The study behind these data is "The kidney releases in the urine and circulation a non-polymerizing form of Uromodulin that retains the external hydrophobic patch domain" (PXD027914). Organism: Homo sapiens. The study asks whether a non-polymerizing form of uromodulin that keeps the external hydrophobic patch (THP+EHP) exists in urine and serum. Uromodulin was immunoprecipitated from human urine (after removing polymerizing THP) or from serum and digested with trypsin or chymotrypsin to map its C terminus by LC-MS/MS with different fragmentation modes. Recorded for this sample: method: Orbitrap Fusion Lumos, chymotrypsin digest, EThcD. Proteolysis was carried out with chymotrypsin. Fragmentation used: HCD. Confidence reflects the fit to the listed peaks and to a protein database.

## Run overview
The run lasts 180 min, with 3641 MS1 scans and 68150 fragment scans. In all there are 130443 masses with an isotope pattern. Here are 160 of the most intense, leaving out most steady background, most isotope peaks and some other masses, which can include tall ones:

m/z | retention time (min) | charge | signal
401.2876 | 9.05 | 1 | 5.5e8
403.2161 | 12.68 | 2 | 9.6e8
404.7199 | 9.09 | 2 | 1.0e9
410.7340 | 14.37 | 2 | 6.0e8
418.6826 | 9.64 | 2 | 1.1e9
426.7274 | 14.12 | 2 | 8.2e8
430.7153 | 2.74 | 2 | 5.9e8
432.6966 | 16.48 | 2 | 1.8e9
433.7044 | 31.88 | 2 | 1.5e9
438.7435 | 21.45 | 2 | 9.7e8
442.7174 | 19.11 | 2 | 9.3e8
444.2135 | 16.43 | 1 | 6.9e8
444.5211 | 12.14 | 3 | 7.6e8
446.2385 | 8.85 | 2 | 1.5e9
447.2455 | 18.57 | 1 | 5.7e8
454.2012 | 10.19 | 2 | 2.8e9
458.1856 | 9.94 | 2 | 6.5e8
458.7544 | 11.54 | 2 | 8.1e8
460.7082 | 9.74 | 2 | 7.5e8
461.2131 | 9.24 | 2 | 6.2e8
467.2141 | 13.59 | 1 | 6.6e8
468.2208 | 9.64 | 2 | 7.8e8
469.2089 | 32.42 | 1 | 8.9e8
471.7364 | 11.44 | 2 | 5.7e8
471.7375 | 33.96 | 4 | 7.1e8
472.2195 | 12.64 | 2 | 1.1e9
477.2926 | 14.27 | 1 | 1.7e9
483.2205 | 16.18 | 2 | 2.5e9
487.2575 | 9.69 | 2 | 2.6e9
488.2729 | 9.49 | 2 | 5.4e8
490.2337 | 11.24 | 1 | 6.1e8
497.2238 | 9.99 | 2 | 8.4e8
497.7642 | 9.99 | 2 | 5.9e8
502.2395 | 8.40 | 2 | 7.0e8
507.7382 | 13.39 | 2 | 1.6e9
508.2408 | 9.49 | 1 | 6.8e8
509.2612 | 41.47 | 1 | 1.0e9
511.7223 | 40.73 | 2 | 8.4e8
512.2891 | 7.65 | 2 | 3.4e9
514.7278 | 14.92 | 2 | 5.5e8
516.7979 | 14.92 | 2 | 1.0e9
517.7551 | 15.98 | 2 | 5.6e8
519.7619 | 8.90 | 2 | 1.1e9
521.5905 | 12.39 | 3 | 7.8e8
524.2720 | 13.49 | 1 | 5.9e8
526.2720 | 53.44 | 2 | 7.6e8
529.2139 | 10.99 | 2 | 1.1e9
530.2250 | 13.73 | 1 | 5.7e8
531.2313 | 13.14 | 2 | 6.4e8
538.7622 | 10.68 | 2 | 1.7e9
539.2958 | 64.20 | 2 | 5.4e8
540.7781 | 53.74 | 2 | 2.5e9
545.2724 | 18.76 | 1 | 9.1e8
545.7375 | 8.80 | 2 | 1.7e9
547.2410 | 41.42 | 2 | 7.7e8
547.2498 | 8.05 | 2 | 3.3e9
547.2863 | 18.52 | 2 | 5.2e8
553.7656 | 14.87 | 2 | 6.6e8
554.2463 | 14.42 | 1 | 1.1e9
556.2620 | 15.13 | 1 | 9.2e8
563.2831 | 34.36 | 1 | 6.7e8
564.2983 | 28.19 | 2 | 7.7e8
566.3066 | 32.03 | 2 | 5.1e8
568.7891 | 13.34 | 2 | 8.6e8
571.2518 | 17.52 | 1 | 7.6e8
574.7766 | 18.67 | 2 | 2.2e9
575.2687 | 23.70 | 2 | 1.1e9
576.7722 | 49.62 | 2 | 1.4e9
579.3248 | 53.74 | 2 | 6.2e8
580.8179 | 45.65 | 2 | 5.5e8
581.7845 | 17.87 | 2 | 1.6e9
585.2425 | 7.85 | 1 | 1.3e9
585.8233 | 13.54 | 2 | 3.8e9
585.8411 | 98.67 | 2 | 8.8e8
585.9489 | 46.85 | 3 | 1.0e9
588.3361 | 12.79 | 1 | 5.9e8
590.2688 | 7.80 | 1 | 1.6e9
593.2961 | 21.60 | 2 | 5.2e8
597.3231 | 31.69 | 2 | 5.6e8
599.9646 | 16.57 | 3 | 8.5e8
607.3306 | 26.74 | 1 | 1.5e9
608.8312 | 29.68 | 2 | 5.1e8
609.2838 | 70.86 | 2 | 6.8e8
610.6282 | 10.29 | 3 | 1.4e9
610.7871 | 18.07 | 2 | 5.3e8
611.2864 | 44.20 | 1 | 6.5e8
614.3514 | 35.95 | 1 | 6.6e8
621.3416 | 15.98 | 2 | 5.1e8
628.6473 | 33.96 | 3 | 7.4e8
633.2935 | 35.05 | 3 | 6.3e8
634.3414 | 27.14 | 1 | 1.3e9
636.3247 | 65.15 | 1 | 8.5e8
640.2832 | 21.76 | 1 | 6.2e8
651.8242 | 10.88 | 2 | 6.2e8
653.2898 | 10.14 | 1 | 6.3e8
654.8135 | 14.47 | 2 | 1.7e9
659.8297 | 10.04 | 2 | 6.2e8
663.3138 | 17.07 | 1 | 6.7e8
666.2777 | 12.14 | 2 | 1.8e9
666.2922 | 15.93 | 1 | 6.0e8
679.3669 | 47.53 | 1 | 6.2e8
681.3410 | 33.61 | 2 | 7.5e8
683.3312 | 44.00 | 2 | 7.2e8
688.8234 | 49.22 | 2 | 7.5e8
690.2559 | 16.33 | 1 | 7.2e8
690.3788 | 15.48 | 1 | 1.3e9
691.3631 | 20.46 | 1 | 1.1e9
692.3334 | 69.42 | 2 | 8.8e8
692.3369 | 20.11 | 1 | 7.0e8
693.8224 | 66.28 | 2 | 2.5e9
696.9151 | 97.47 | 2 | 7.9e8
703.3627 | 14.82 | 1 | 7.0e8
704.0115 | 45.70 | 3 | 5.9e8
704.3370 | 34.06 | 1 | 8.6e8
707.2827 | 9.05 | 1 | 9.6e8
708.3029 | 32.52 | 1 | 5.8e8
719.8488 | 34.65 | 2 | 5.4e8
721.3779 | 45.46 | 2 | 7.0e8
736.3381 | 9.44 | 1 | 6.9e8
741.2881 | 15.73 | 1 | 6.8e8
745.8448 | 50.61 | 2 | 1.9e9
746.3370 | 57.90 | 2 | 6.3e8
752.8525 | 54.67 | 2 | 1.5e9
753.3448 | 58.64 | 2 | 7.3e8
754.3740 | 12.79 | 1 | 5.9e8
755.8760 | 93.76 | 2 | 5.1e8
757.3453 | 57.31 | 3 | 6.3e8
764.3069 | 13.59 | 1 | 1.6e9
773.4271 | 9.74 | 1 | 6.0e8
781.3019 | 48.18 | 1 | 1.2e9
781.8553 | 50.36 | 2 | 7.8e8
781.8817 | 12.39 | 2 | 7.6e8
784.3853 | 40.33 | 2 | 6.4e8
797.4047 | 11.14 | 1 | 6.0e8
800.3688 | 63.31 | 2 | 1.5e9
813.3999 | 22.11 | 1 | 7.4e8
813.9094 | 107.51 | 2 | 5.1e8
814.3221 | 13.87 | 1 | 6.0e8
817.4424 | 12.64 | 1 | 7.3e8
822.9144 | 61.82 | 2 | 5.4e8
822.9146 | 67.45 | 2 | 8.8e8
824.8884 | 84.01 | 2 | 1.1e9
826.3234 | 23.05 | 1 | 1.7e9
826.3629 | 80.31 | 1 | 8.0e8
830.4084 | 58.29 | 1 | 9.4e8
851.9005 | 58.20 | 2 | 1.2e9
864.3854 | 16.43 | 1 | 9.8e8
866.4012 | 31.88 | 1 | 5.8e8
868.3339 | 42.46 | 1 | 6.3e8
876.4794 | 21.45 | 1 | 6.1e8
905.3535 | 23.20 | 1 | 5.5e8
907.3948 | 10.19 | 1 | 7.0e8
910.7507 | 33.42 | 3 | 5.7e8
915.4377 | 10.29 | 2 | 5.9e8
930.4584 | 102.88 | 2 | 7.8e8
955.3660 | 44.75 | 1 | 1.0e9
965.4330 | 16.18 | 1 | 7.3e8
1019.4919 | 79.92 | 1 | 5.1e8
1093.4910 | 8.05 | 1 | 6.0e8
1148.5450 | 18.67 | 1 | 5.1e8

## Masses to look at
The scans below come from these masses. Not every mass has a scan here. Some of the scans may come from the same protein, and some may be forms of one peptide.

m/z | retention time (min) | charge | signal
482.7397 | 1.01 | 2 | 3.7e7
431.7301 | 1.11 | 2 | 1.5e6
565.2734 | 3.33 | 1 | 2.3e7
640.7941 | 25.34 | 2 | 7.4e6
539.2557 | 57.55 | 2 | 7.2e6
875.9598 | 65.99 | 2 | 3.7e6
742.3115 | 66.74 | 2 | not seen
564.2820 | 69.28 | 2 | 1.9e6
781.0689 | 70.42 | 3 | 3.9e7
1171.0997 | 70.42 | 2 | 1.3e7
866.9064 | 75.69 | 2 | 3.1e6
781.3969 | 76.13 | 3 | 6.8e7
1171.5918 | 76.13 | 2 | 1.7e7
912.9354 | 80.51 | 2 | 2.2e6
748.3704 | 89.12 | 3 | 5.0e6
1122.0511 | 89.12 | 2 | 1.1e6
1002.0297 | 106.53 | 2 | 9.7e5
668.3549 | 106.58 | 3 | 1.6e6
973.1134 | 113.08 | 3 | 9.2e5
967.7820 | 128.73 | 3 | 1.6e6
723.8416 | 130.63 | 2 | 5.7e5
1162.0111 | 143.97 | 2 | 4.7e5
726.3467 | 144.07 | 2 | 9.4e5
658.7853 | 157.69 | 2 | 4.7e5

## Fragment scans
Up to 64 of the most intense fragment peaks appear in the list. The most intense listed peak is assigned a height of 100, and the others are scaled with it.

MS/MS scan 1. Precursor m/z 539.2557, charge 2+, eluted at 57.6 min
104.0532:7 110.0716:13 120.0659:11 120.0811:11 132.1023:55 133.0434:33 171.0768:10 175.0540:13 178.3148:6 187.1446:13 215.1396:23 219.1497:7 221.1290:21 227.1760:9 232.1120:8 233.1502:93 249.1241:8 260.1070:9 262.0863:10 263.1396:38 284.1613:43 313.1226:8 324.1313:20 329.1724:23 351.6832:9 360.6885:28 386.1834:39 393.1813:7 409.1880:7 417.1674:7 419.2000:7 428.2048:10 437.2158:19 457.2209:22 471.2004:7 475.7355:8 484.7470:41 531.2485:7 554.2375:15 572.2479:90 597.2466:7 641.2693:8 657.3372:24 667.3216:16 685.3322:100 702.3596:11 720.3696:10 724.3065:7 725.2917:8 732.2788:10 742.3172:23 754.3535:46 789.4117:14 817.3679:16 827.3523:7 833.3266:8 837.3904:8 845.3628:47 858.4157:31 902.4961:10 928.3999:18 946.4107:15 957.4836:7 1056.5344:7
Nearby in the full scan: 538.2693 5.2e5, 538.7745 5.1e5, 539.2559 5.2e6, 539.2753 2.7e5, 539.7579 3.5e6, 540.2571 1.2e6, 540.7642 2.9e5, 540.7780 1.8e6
Best match: TFHADIC[Carbamidomethyl]TL - confident, 99%
Ion assignments: {"y1": 132.1023, "y2": 233.1502, "y3": 393.1813, "b2": 249.1241, "b3": 386.1834, "b4": 457.2209, "b5": 572.2479, "b6": 685.3322, "b7": 845.3628, "b8": 946.4107, "y2-H2O": 215.1396, "b5-H2O": 554.2375, "b6-H2O": 667.3216, "b7-H2O": 827.3523, "b8-H2O": 928.3999, "a2": 221.1290, "a6": 657.3372, "a7": 817.3679, "internal C[Carbamidomethyl]T": 262.0863, "internal HAD": 324.1313, "internal HADI": 437.2158, "internal FHAD": 471.2004, "H immonium": 110.0716, "F immonium": 120.0811, "C(cam) immonium": 133.0434}

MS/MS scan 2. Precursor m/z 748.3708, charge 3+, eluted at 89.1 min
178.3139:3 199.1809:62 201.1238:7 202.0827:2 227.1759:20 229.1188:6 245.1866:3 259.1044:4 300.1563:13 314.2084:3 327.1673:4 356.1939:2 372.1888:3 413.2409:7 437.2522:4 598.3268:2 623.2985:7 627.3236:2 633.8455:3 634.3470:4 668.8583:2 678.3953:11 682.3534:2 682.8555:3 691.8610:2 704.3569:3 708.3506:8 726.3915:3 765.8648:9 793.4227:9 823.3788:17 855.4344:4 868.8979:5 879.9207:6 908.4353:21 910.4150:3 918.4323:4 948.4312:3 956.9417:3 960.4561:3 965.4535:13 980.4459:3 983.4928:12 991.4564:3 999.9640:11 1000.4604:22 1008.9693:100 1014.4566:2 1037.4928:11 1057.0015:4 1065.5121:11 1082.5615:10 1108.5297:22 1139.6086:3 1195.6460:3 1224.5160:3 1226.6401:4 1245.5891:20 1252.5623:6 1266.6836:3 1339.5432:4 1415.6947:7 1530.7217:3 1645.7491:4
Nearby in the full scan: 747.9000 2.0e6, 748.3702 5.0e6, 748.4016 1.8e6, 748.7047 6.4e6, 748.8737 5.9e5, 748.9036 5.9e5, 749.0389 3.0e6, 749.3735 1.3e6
Best match: IISNGIDDGLHAEDDQLRVY - confident, 99%
Ion assignments: {"y3": 437.2522, "y5": 678.3953, "y6": 793.4227, "y8": 1037.4928, "y9": 1108.5297, "y10": 1245.5891, "y10++": 623.2985, "y12": 1415.6947, "y12++": 708.3506, "y13": 1530.7217, "y13++": 765.8648, "y14": 1645.7491, "y14++": 823.3788, "y15++": 879.9207, "y17++": 965.4535, "y18++": 1008.9693, "y19++": 1065.5121, "b2": 227.1759, "b3": 314.2084, "y17-NH3++": 956.9417, "y18-H2O++": 999.9640, "y18-NH3++": 1000.4604, "y19-NH3++": 1057.0015, "a2": 199.1809, "internal IS": 201.1238, "internal SN": 202.0827, "internal SNG": 259.1044, "internal ISNG": 372.1888}
Probable second peptide in the scan: DIALVQEVRDSHL, charge 2, m/z 747.90; its peaks: b2 229.1188, b3 300.1563, y3 356.1939, b4 413.2409, y5 627.3236, y6 726.3915, y7 855.4344, y8 983.4928, y9 1082.5615, b10 1139.6086, y10 1195.6460, b11 1226.6401, y11 1266.6836

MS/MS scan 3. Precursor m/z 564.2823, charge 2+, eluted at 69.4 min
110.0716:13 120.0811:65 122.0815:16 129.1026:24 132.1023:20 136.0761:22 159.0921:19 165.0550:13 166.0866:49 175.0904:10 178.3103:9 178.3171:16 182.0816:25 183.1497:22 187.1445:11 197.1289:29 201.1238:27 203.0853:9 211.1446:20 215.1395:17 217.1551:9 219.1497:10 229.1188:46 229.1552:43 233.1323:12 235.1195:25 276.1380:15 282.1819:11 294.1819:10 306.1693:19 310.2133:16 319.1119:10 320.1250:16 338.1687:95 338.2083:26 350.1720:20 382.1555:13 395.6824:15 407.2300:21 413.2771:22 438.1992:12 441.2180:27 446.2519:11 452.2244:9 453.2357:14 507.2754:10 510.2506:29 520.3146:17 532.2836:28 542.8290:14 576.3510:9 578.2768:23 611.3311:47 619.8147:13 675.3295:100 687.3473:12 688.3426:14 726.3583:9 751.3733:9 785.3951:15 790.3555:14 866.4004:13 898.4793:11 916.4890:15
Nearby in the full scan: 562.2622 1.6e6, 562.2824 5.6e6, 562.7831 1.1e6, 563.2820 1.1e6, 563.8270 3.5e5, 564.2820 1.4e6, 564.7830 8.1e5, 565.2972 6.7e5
Best match: [Gln->pyro-Glu]-QLLDPHM[Oxidation]KF - confident, 99%
Ion assignments: {"y1": 166.0866, "y2": 294.1819, "y3": 441.2180, "y4": 578.2768, "y5": 675.3295, "y5++": 338.1687, "y6": 790.3555, "y6++": 395.6824, "y7++": 452.2244, "b3": 338.2083, "b4": 453.2357, "b6": 687.3473, "y5-CH4SO": 611.3311, "y5-CH4SO++": 306.1693, "y6-CH4SO": 726.3583, "b5-H2O": 532.2836, "b8-CH4SO": 898.4793, "a2": 197.1289, "a3": 310.2133, "internal PHM[Oxidation]": 382.1555, "internal PHM[Oxidation]K": 510.2506, "H immonium": 110.0716, "F immonium": 120.0811}

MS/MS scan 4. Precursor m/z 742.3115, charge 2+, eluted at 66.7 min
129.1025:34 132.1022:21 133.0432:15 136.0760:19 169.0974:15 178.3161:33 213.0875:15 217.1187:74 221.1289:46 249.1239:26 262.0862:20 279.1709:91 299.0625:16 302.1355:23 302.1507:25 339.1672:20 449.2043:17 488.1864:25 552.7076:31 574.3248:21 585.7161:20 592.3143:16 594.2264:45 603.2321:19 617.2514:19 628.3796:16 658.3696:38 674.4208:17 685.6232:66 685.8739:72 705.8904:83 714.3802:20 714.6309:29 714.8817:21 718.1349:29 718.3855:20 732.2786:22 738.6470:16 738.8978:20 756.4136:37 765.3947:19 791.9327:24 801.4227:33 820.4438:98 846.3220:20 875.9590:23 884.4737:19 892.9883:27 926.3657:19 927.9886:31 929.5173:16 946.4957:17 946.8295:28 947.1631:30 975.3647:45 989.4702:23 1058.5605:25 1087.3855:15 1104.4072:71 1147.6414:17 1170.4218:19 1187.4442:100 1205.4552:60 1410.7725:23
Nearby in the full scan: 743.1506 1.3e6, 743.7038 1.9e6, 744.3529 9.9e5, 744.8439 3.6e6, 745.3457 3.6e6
Best match: C[Carbamidomethyl]TAFHDNEETFL - confident, 99%
Ion assignments: {"y1": 132.1022, "y2": 279.1709, "b2": 262.0862, "b5": 617.2514, "b6": 732.2786, "b7": 846.3220, "b8": 975.3647, "b8++": 488.1864, "b9": 1104.4072, "b9++": 552.7076, "b10": 1205.4552, "b10++": 603.2321, "b9-NH3": 1087.3855, "b10-H2O": 1187.4442, "b10-H2O++": 594.2264, "a1": 133.0432}

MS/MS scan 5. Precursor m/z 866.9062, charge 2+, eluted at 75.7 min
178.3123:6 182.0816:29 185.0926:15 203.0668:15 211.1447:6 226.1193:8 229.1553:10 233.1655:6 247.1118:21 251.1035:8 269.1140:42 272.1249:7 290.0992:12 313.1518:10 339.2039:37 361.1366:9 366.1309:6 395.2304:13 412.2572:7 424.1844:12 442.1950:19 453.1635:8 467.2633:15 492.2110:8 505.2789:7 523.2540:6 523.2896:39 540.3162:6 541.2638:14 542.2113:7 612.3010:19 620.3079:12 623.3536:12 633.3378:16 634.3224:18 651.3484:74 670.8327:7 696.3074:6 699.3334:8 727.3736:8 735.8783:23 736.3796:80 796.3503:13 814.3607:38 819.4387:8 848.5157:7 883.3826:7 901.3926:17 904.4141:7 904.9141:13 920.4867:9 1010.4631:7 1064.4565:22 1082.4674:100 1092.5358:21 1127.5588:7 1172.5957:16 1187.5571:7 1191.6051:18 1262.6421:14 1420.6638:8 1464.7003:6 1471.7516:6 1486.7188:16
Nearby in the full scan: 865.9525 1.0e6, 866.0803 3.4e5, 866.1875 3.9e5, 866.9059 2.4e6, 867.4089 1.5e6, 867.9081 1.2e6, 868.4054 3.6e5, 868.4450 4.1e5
Best match: GAPSPLQPATGDVASDSY - confident, 99%
Ion assignments: {"y1": 182.0816, "y2": 269.1140, "y5": 542.2113, "y11": 1082.4674, "y14": 1420.6638, "b3": 226.1193, "b4": 313.1518, "b6": 523.2896, "b7": 651.3484, "b9": 819.4387, "b10": 920.4867, "b12": 1092.5358, "b13": 1191.6051, "b14": 1262.6421, "b16": 1464.7003, "y2-H2O": 251.1035, "y3-H2O": 366.1309, "y4-H2O": 453.1635, "y11-H2O": 1064.4565, "b6-H2O": 505.2789, "b7-H2O": 633.3378, "b7-NH3": 634.3224, "a7": 623.3536, "internal PS": 185.0926, "internal SD": 203.0668, "internal PL": 211.1447, "internal GDV": 272.1249, "internal SDS": 290.0992, "internal PLQ": 339.2039, "internal ASDS": 361.1366, "internal PSPL": 395.2304, "internal PATGD": 442.1950, "internal PATGDV": 541.2638}

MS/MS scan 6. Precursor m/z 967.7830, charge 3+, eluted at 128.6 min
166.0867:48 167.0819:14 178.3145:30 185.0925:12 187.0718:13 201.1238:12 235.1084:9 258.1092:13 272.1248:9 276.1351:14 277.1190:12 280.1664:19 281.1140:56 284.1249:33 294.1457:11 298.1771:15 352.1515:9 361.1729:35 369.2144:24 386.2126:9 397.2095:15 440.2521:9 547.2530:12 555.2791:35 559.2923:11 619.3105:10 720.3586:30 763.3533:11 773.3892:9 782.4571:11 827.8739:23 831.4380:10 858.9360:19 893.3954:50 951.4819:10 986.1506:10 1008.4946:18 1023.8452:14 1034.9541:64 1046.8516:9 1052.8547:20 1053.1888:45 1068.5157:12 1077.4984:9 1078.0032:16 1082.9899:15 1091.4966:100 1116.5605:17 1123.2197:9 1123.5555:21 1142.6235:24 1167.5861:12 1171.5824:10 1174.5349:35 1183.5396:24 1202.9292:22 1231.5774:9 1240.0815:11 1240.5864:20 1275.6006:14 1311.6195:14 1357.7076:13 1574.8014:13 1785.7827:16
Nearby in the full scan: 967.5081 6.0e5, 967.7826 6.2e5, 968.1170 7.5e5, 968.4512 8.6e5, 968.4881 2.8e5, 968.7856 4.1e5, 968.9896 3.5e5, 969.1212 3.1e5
Best match: LEKSHC[Carbamidomethyl]IAEVENDEMPADLPSLAADF - fairly confident, 90%
Ion assignments: {"y1": 166.0867, "y2": 281.1140, "y3": 352.1515, "y7": 720.3586, "y11": 1116.5605, "b9": 1068.5157, "b10": 1167.5861, "b13++": 763.3533, "b14++": 827.8739, "b15": 1785.7827, "b15++": 893.3954, "b18++": 1034.9541, "b19++": 1091.4966, "b21++": 1183.5396, "b22++": 1240.0815, "b23++": 1275.6006, "b4-H2O": 440.2521, "b19-NH3++": 1082.9899, "b21-H2O++": 1174.5349, "b22-NH3++": 1231.5774, "internal PS-H2O": 167.0819, "internal PS": 185.0925, "internal AD": 187.0718, "internal SL": 201.1238, "internal AAD": 258.1092, "internal LPS-H2O": 280.1664, "internal PAD": 284.1249, "internal LPS": 298.1771, "internal PSLA": 369.2144, "internal PADL": 397.2095, "internal PSLAAD": 555.2791, "b22++ isotope": 1240.5864}

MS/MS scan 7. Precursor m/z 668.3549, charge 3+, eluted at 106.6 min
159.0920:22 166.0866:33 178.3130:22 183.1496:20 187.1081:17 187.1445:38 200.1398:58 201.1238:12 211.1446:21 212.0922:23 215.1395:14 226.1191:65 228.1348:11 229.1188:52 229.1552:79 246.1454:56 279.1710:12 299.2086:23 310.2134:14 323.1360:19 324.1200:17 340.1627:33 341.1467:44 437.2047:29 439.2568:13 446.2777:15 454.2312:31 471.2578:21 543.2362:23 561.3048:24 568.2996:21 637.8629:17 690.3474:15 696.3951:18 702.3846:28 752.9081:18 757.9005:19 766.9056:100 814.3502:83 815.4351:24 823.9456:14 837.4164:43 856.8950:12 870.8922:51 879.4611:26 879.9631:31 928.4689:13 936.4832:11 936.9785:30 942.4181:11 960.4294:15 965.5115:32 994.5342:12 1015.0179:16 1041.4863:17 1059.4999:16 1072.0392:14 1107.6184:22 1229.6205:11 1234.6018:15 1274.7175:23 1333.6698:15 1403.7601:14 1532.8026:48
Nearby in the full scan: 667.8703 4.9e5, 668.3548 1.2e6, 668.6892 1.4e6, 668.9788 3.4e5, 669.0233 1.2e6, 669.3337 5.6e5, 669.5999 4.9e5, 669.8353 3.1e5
Best match: AKVFDEFKPLVEEPQNL - confident, 99%
Ion assignments: {"y2": 246.1454, "y4": 471.2578, "b2": 200.1398, "b3": 299.2086, "b4": 446.2777, "b5": 561.3048, "b6": 690.3474, "b7": 837.4164, "b8": 965.5115, "b11": 1274.7175, "b11++": 637.8629, "b12": 1403.7601, "b12++": 702.3846, "b13": 1532.8026, "b13++": 766.9056, "b14++": 815.4351, "b15++": 879.4611, "b16++": 936.4832, "y2-H2O": 228.1348, "y2-NH3": 229.1188, "y4-NH3": 454.2312, "b13-H2O++": 757.9005, "internal PLV": 310.2134, "internal PQN": 340.1627, "internal PLVE": 439.2568, "internal PLVEE": 568.2996, "b15++ isotope": 879.9631}

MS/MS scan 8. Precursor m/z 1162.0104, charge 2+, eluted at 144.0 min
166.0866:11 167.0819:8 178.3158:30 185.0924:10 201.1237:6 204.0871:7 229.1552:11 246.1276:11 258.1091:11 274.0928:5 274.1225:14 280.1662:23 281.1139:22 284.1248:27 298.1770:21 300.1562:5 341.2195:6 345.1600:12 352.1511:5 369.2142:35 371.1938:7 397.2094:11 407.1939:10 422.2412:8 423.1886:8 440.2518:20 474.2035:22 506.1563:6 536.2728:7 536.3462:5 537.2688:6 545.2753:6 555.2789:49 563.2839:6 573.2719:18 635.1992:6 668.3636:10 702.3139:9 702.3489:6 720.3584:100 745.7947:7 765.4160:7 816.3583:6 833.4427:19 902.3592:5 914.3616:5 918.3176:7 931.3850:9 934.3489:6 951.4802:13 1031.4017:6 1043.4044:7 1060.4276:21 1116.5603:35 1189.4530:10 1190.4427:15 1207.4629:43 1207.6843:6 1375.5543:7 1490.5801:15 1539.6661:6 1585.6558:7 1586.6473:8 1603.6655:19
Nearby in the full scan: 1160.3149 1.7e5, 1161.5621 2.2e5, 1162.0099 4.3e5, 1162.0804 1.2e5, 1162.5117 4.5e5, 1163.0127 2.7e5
Against scan 6, the neutral mass is about 578.32 Da lighter. The peaks in common include scan 6's y1, y2, y3, y7 and y11. Moved by the same mass: scan 6's b15 to 1207.4629 (b10 here).
Best match: C[Carbamidomethyl]IAEVENDEM[Oxidation]PADLPSLAADF - confident, 99%
Ion assignments: {"y1": 166.0866, "y2": 281.1139, "y3": 352.1511, "y4": 423.1886, "y5": 536.2728, "y7": 720.3584, "y8": 833.4427, "y11": 1116.5603, "b2": 274.1225, "b3": 345.1600, "b4": 474.2035, "b5": 573.2719, "b6": 702.3139, "b7": 816.3583, "b8": 931.3850, "b9": 1060.4276, "b10": 1207.4629, "b12": 1375.5543, "b13": 1490.5801, "b14": 1603.6655, "y7-H2O": 702.3489, "b8-NH3": 914.3616, "b9-NH3": 1043.4044, "b10-H2O": 1189.4530, "b10-NH3": 1190.4427, "b14-CH4SO": 1539.6661, "b14-H2O": 1585.6558, "b14-NH3": 1586.6473, "a2": 246.1276, "a5": 545.2753, "internal PS-H2O": 167.0819, "internal PS": 185.0924, "internal SL": 201.1237, "internal AAD": 258.1091, "internal LPS-H2O": 280.1662, "internal PAD": 284.1248, "internal LPS": 298.1770, "internal AEV": 300.1562, "internal PSLA": 369.2142, "internal LAAD": 371.1938, "internal PADL": 397.2094, "internal PSLAA": 440.2518, "internal NDEM[Oxidation]": 506.1563, "internal PSLAAD": 555.2789}

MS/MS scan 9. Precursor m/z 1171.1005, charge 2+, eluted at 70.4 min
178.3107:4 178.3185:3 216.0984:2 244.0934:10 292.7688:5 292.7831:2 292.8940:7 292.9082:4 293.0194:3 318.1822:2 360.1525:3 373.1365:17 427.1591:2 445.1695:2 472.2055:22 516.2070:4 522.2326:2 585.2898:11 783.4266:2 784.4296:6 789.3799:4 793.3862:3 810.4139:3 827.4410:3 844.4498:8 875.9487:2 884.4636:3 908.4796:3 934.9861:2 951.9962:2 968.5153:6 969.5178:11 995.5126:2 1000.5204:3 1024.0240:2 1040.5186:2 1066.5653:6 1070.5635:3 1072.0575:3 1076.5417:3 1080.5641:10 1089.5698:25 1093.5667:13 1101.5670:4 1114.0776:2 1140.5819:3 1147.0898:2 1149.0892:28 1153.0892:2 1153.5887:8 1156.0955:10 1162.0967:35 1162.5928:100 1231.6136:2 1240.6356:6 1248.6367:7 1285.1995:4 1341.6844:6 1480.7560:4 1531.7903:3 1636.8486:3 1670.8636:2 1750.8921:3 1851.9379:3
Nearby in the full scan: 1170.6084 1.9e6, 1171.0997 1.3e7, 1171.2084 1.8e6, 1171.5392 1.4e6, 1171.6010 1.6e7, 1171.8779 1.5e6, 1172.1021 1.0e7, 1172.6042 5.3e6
Best match: NSGTLTNGVRTFPSVRQSSGLY - confident, 99%
Ion assignments: {"y7": 810.4139, "y10": 1093.5667, "y11": 1240.6356, "y12": 1341.6844, "y15++": 827.4410, "y16++": 884.4636, "y17++": 934.9861, "y20++": 1070.5635, "y21++": 1114.0776, "b4": 360.1525, "b10": 1000.5204, "b11": 1101.5670, "b12": 1248.6367, "b15": 1531.7903, "b16++": 844.4498, "b17++": 908.4796, "b18++": 951.9962, "b19++": 995.5126, "b20++": 1024.0240, "b21++": 1080.5641, "y7-NH3": 793.3862, "y10-NH3": 1076.5417, "y13-NH3": 1480.7560, "y15-NH3": 1636.8486, "y16-NH3": 1750.8921, "y16-NH3++": 875.9487, "y17-NH3": 1851.9379, "b12-NH3": 1231.6136, "b16-NH3": 1670.8636, "b21-NH3++": 1072.0575, "precursor-H2O++": 1162.0967, "precursor-NH3++": 1162.5928, "internal TN": 216.0984}

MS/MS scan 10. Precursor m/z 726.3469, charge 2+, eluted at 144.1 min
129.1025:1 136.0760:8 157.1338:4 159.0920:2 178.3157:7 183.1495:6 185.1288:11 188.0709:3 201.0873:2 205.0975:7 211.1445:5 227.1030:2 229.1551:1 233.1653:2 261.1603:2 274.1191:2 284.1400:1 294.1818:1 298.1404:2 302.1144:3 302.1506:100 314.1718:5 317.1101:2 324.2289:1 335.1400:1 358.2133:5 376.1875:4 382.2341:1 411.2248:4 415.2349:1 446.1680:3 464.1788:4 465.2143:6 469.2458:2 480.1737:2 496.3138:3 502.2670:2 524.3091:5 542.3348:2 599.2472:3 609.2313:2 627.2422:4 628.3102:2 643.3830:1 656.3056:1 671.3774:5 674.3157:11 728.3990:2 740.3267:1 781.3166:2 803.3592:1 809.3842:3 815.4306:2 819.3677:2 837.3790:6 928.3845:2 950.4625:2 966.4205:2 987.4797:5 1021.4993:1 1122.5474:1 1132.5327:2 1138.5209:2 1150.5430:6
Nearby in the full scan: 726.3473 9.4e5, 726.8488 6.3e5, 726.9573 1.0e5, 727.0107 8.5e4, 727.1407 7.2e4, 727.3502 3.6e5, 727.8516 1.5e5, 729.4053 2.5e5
Best match: LAEPIFGSGDYPW - confident, 99%
Ion assignments: {"y1": 205.0975, "y2": 302.1506, "y3": 465.2143, "y7": 781.3166, "y8": 928.3845, "y10": 1138.5209, "b2": 185.1288, "b3": 314.1718, "b4": 411.2248, "b5": 524.3091, "b6": 671.3774, "b7": 728.3990, "b8": 815.4306, "b10": 987.4797, "b11": 1150.5430, "y2-H2O": 284.1400, "b11-H2O": 1132.5327, "a2": 157.1338, "a5": 496.3138, "a6": 643.3830, "a11": 1122.5474, "internal PI-CO": 183.1495, "internal AE": 201.0873, "internal PI": 211.1445, "internal EP": 227.1030, "internal IF-CO": 233.1653, "internal IF": 261.1603, "internal AEP": 298.1404, "internal GSGD": 317.1101, "internal PIF": 358.2133, "internal PIFG": 415.2349, "internal PIFGS": 502.2670, "Y immonium": 136.0760, "W immonium": 159.0920}

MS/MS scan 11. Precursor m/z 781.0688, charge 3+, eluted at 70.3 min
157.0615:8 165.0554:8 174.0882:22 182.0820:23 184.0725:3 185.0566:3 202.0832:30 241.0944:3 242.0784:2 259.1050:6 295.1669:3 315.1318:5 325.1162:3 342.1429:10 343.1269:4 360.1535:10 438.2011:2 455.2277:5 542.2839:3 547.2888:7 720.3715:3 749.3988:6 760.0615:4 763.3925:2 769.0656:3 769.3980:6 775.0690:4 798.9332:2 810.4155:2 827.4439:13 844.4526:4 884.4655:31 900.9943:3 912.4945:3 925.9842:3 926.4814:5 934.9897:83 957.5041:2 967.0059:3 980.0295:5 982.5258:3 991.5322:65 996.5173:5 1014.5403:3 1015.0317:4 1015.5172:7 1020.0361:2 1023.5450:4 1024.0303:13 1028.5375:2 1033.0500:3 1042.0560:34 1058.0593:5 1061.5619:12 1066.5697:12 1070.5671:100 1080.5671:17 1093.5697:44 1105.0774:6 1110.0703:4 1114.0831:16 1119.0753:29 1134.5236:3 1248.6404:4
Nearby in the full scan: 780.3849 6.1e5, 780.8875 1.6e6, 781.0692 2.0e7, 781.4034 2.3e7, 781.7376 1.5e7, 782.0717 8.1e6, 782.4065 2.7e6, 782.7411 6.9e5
The same neutral mass as scan 9, in a different charge state and at about the same time. The peaks in common include scan 9's b21++, y7, y10, y15++, y16++, y17++, y20++ and y21++.
Best match: NSGTLTNGVRTFPSVRQSSGLY - confident, 99%
Ion assignments: {"y1": 182.0820, "y2": 295.1669, "y7": 810.4155, "y9": 996.5173, "y10": 1093.5697, "y10++": 547.2888, "y13++": 749.3988, "y14++": 798.9332, "y15++": 827.4439, "y16++": 884.4655, "y17++": 934.9897, "y18++": 991.5322, "y19++": 1042.0560, "y20++": 1070.5671, "y21++": 1114.0831, "b2": 202.0832, "b3": 259.1050, "b4": 360.1535, "b12": 1248.6404, "b16++": 844.4526, "b20++": 1024.0303, "b21++": 1080.5671, "y17-H2O++": 925.9842, "y17-NH3++": 926.4814, "y19-H2O++": 1033.0500, "y20-H2O++": 1061.5619, "y21-H2O++": 1105.0774, "b2-H2O": 184.0725, "b2-NH3": 185.0566, "b3-H2O": 241.0944, "b3-NH3": 242.0784, "b4-H2O": 342.1429, "b4-NH3": 343.1269, "b5-H2O": 455.2277, "b11-H2O++": 542.2839, "b20-NH3++": 1015.5172, "a2": 174.0882, "precursor-H2O+++": 775.0690}

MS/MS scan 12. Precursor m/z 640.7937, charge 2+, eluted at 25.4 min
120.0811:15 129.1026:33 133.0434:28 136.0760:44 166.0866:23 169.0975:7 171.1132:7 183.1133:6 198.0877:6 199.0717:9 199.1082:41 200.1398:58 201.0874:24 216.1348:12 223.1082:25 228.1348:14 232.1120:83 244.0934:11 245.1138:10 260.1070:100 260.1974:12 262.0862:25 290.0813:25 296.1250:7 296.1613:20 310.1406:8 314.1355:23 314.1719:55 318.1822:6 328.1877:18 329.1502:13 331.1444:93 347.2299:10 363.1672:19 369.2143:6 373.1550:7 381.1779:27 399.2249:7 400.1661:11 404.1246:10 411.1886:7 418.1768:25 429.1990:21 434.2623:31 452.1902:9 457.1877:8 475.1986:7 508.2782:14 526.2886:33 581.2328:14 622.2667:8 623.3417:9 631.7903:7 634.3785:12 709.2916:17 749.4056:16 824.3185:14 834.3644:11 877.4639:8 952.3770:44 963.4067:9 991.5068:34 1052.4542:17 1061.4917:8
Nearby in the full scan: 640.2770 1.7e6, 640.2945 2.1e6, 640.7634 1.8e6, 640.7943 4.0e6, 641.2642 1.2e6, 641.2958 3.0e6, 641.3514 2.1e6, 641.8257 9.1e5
Best match: C[Carbamidomethyl]ENQDSISSKL - confident, 99%
Ion assignments: {"y2": 260.1974, "y3": 347.2299, "y4": 434.2623, "y6": 634.3785, "y7": 749.4056, "y8": 877.4639, "y9": 991.5068, "b2": 290.0813, "b3": 404.1246, "a1": 133.0434, "a2": 262.0862, "precursor-H2O++": 631.7903}

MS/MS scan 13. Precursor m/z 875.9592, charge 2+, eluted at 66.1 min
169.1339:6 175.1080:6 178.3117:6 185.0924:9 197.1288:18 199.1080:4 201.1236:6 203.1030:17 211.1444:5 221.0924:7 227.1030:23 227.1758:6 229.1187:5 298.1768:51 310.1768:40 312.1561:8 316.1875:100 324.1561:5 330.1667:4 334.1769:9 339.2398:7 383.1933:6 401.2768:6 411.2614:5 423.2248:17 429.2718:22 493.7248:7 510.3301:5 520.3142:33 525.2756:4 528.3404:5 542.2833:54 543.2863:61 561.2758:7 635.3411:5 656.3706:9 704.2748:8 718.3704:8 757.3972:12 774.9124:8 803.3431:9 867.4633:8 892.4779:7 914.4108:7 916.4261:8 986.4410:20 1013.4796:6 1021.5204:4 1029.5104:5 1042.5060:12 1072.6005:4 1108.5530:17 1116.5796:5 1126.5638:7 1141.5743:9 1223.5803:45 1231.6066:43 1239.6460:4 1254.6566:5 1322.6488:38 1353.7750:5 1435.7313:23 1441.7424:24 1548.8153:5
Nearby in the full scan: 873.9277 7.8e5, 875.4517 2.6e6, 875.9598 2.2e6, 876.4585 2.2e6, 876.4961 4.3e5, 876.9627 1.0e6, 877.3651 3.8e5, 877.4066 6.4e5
Best match: TTILVDSEKEDPIKY - confident, 99%
Ion assignments: {"y2": 310.1768, "y4": 520.3142, "y5": 635.3411, "y7": 892.4779, "y8": 1021.5204, "y9": 1108.5530, "y10": 1223.5803, "y11": 1322.6488, "y12": 1435.7313, "y12++": 718.3704, "y13": 1548.8153, "y13++": 774.9124, "b2": 203.1030, "b3": 316.1875, "b4": 429.2718, "b5": 528.3404, "b10": 1116.5796, "b11": 1231.6066, "b13": 1441.7424, "b2-H2O": 185.0924, "b3-H2O": 298.1768, "b4-H2O": 411.2614, "b5-H2O": 510.3301, "a2": 175.1080, "a4": 401.2768, "internal PI": 211.1444, "internal IL": 227.1758, "internal PIK": 339.2398}

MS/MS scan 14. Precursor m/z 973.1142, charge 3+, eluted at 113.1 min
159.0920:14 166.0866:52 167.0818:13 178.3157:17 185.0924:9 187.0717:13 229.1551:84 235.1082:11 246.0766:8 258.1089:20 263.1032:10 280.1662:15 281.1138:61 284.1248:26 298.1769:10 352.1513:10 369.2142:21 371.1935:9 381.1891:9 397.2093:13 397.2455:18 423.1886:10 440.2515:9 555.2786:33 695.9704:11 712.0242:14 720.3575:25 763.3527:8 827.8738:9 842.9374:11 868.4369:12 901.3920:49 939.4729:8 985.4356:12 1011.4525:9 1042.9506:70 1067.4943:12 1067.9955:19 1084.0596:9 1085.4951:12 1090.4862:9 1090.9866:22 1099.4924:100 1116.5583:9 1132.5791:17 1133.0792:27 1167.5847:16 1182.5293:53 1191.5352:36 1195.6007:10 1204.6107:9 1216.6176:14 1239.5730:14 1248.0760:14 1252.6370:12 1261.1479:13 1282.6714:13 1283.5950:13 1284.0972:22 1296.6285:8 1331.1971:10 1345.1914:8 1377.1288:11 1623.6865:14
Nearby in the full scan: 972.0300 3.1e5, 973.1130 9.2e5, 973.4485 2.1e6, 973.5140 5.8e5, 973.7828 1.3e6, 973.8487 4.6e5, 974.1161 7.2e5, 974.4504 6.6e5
Relative to scan 6, this peptide measures about 15.99 Da heavier. Shared peaks include scan 6's b10, b13++, b14++, y1, y2, y3, y7 and y11. Shifted by that mass, divided by the ion's charge: that scan's b15++ to 901.3920, b18++ to 1042.9506, b19++ to 1099.4924, b21++ to 1191.5352, b22++ to 1248.0760.
Best match: LEKSHC[Carbamidomethyl]IAEVENDEM[Oxidation]PADLPSLAADF - confident, 99%
Ion assignments: {"y1": 166.0866, "y2": 281.1138, "y3": 352.1513, "y4": 423.1886, "y7": 720.3575, "y11": 1116.5583, "b7": 868.4369, "b8": 939.4729, "b10": 1167.5847, "b11": 1296.6285, "b13++": 763.3527, "b14++": 827.8738, "b15++": 901.3920, "b17++": 985.4356, "b18++": 1042.9506, "b19++": 1099.4924, "b21++": 1191.5352, "b22++": 1248.0760, "b23++": 1283.5950, "y2-H2O": 263.1032, "b4-H2O": 440.2515, "b19-H2O++": 1090.4862, "b19-NH3++": 1090.9866, "b21-H2O++": 1182.5293, "b22-NH3++": 1239.5730, "internal PS-H2O": 167.0818, "internal PS": 185.0924, "internal AD": 187.0717, "internal AAD": 258.1089, "internal LPS-H2O": 280.1662, "internal PAD": 284.1248, "internal LPS": 298.1769, "internal PSLA": 369.2142, "internal LAAD": 371.1935, "internal PADL": 397.2093, "internal PSLAAD": 555.2786, "b23++ isotope": 1284.0972}

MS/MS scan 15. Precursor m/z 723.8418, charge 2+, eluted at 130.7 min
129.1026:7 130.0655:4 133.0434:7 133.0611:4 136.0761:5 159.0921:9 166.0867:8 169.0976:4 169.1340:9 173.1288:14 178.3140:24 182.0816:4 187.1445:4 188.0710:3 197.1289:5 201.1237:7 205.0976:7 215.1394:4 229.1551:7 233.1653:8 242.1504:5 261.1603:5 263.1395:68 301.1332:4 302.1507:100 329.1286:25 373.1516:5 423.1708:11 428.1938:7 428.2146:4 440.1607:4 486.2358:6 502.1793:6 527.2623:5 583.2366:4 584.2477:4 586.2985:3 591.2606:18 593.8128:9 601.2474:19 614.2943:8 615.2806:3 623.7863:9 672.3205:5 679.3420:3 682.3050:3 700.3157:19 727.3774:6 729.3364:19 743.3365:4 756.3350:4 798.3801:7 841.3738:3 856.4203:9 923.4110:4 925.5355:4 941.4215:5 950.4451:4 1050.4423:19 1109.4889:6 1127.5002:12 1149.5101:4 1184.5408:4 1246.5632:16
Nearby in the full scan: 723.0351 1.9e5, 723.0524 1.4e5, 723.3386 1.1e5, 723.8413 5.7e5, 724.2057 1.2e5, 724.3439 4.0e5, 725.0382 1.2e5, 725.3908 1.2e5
Best match: LQADWIEPAC[Carbamidomethyl]PF - confident, 99%
Ion assignments: {"y1": 166.0867, "y2": 263.1395, "y3": 423.1708, "y5": 591.2606, "b2": 242.1504, "b4": 428.2146, "b5": 614.2943, "b6": 727.3774, "b7": 856.4203, "b10": 1184.5408, "a5": 586.2985, "internal PAC[Carbamidomethyl]": 329.1286, "internal ADW": 373.1516, "internal ADWI": 486.2358, "C(cam) immonium": 133.0434, "W immonium": 159.0921}

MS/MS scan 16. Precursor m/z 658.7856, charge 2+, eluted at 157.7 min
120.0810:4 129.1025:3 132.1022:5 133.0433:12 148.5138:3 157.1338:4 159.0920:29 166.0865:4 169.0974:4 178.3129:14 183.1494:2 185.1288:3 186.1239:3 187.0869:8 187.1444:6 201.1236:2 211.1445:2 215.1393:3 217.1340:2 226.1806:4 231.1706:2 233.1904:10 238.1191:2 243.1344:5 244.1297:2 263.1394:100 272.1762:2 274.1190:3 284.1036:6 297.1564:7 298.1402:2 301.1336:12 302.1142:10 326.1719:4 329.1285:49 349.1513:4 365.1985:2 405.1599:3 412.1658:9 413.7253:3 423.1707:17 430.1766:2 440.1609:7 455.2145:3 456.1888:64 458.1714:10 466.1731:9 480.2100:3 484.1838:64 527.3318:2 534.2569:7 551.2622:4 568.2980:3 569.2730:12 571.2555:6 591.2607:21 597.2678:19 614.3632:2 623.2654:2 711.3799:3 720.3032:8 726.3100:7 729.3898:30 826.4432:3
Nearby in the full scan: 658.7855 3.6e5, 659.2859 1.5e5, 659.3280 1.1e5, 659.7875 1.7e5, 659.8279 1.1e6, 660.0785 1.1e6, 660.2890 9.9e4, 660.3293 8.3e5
Against scan 15, this peptide measures about 130.11 Da lighter. Recurring here: scan 15's y1, y2, y3 and y5. Shifted by that mass: that scan's b5 to 484.1838 (b4 here), b6 to 597.2678 (b5 here), b7 to 726.3100 (b6 here).
Best match: [Gln->pyro-Glu]-QADWIEPAC[Carbamidomethyl]PF - confident, 99%
Ion assignments: {"y1": 166.0865, "y2": 263.1394, "y3": 423.1707, "y5": 591.2607, "y6": 720.3032, "b4": 484.1838, "b5": 597.2678, "b6": 726.3100, "y3-H2O": 405.1599, "b4-H2O": 466.1731, "a4": 456.1888, "a5": 569.2730, "internal PA": 169.0974, "internal IE-CO": 215.1393, "internal IE": 243.1344, "internal DW-CO": 274.1190, "internal EPA": 298.1402, "internal DW": 302.1142, "internal PAC[Carbamidomethyl]": 329.1285, "internal EPAC[Carbamidomethyl]": 458.1714, "F immonium": 120.0810, "C(cam) immonium": 133.0433, "W immonium": 159.0920}

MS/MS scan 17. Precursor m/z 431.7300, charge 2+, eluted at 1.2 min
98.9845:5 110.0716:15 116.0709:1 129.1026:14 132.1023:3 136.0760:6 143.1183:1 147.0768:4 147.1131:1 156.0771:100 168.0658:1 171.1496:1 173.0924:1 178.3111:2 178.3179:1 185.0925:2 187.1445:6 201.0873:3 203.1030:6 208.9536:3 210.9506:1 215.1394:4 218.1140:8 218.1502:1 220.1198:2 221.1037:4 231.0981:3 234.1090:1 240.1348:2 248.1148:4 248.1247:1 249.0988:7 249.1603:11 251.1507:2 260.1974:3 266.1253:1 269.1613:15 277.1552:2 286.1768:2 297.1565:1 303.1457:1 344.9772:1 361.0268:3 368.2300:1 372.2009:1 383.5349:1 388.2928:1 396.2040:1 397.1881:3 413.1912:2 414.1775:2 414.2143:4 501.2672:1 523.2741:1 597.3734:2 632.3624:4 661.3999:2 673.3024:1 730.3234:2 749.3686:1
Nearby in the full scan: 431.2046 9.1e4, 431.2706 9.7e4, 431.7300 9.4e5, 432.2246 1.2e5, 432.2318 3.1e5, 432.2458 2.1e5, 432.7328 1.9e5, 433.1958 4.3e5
Best match: unknown

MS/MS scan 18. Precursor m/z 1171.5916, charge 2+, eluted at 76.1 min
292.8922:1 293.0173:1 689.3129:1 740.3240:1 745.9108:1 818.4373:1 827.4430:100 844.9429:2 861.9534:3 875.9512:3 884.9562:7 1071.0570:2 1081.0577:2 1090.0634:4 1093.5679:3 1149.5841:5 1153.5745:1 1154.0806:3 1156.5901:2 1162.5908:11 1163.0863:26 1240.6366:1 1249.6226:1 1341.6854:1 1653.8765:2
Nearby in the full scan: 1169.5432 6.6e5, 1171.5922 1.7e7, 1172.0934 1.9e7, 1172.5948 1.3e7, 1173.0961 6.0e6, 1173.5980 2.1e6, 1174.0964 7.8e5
Compared with scan 9, this peptide measures about 0.98 Da heavier. The peaks in common include scan 9's y10, y11, y12 and y15++. Shifted by that mass, divided by the ion's charge: that scan's b12 to 1249.6226, b16++ to 844.9429, b21++ to 1081.0577, y16++ to 884.9562, y20++ to 1071.0570.
Best match: NSGTLTN[Deamidated]GVRTFPSVRQSSGLY - fairly confident, 90%
Ion assignments: {"y10": 1093.5679, "y11": 1240.6366, "y12": 1341.6854, "y15": 1653.8765, "y15++": 827.4430, "y16++": 884.9562, "y20++": 1071.0570, "b7": 689.3129, "b12": 1249.6226, "b16++": 844.9429, "b21++": 1081.0577, "y15-H2O++": 818.4373, "y16-H2O++": 875.9512, "precursor-H2O++": 1162.5908, "precursor-NH3++": 1163.0863}

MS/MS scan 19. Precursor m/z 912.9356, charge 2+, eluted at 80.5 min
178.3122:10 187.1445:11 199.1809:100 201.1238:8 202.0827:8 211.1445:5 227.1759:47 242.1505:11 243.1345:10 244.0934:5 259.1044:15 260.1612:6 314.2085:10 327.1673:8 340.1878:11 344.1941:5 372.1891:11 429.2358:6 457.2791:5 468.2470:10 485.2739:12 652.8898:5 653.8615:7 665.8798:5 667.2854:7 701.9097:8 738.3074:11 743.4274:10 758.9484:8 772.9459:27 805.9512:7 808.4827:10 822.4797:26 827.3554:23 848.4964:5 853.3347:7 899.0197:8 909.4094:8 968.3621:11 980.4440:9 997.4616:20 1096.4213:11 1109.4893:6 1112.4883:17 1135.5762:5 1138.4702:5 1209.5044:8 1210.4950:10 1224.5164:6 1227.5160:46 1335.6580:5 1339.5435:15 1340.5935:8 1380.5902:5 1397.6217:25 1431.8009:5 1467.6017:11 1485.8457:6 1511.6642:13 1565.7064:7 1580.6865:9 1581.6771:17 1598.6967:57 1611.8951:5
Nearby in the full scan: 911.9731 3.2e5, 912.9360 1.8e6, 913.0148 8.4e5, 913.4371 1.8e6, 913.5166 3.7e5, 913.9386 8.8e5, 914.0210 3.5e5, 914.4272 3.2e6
Compared with scan 2, the neutral mass is about 418.23 Da lighter. Recurring here: that scan's b2 and b3. Moved by the same mass: that scan's y5 to 260.1612 (y2 here), y10 to 827.3554 (y7 here), y12 to 997.4616 (y9 here), y13 to 1112.4883 (y10 here), y14 to 1227.5160 (y11 here).
Best match: IISNGIDDGLHAEDDQL - confident, 99%
Ion assignments: {"y2": 260.1612, "y7": 827.3554, "y9": 997.4616, "y10": 1112.4883, "y11": 1227.5160, "y12": 1340.5935, "y13": 1397.6217, "y14": 1511.6642, "y15": 1598.6967, "b2": 227.1759, "b3": 314.2085, "b5": 485.2739, "b11": 1135.5762, "b13": 1335.6580, "b15": 1565.7064, "y2-H2O": 242.1505, "y2-NH3": 243.1345, "y11-H2O": 1209.5044, "y11-NH3": 1210.4950, "y13-NH3": 1380.5902, "y15-H2O": 1580.6865, "y15-NH3": 1581.6771, "b5-NH3": 468.2470, "a2": 199.1809, "a5": 457.2791, "internal IS": 201.1238, "internal SN": 202.0827, "internal DQ": 244.0934, "internal SNG": 259.1044, "internal ISNG": 372.1891}

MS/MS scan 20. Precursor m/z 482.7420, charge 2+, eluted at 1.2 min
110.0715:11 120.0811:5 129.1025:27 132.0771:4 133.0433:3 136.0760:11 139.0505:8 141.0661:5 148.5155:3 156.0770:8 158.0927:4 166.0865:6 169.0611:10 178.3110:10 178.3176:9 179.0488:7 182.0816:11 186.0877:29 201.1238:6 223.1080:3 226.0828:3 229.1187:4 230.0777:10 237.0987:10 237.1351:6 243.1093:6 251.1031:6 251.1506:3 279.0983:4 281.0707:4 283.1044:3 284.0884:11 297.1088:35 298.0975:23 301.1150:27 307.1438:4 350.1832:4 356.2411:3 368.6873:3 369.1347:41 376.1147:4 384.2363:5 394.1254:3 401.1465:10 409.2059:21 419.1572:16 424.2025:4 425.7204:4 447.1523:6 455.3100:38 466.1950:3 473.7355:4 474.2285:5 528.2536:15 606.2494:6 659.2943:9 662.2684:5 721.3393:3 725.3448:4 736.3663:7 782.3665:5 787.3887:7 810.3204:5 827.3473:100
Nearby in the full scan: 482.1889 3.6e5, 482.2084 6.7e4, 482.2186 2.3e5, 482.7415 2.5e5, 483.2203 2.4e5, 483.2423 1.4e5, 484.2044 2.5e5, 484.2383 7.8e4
Best match: unidentified

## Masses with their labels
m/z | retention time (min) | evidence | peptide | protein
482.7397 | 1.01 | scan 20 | unlabelled | -
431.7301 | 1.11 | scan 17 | unlabelled | -
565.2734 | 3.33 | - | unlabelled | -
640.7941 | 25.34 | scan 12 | C[Carbamidomethyl]ENQDSISSKL | ALB
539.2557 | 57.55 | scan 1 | TFHADIC[Carbamidomethyl]TL | ALB
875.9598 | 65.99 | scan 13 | TTILVDSEKEDPIKY | KL
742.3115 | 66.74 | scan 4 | C[Carbamidomethyl]TAFHDNEETFL | ALB
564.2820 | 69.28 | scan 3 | [Gln->pyro-Glu]-QLLDPHM[Oxidation]KF | KL
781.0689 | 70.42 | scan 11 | NSGTLTNGVRTFPSVRQSSGLY | -
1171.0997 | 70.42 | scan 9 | NSGTLTNGVRTFPSVRQSSGLY | -
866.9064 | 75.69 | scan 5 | GAPSPLQPATGDVASDSY | KL
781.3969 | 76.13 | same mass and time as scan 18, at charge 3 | NSGTLTN[Deamidated]GVRTFPSVRQSSGLY | -
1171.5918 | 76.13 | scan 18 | NSGTLTN[Deamidated]GVRTFPSVRQSSGLY | -
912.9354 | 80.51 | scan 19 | IISNGIDDGLHAEDDQL | KL
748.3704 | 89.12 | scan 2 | IISNGIDDGLHAEDDQLRVY | KL
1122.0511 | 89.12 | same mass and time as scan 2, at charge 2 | IISNGIDDGLHAEDDQLRVY | KL
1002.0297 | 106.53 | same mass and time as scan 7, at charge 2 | AKVFDEFKPLVEEPQNL | ALB
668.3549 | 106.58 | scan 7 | AKVFDEFKPLVEEPQNL | ALB
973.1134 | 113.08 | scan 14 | LEKSHC[Carbamidomethyl]IAEVENDEM[Oxidation]PADLPSLAADF | ALB
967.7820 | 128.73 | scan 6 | LEKSHC[Carbamidomethyl]IAEVENDEMPADLPSLAADF | ALB
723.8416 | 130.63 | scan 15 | LQADWIEPAC[Carbamidomethyl]PF | KL
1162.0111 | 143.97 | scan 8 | C[Carbamidomethyl]IAEVENDEM[Oxidation]PADLPSLAADF | ALB
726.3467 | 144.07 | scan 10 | LAEPIFGSGDYPW | KL
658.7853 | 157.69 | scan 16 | [Gln->pyro-Glu]-QADWIEPAC[Carbamidomethyl]PF | KL

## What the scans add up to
- Scans 1, 4, 6, 7, 8, 12 and 14: 6 peptides of Albumin (ALB, P02768). These scans cover residues 148-159, 289-299, 308-333, 395-411 and 532-540 of its 609 residues.
- Scans 2, 3, 5, 10, 13, 15, 16 and 19: 8 peptides of Klotho (KL, Q9UEF7). These scans cover residues 112-129, 378-386, 730-741, 760-772, 810-824 and 870-889 of its 1012 residues.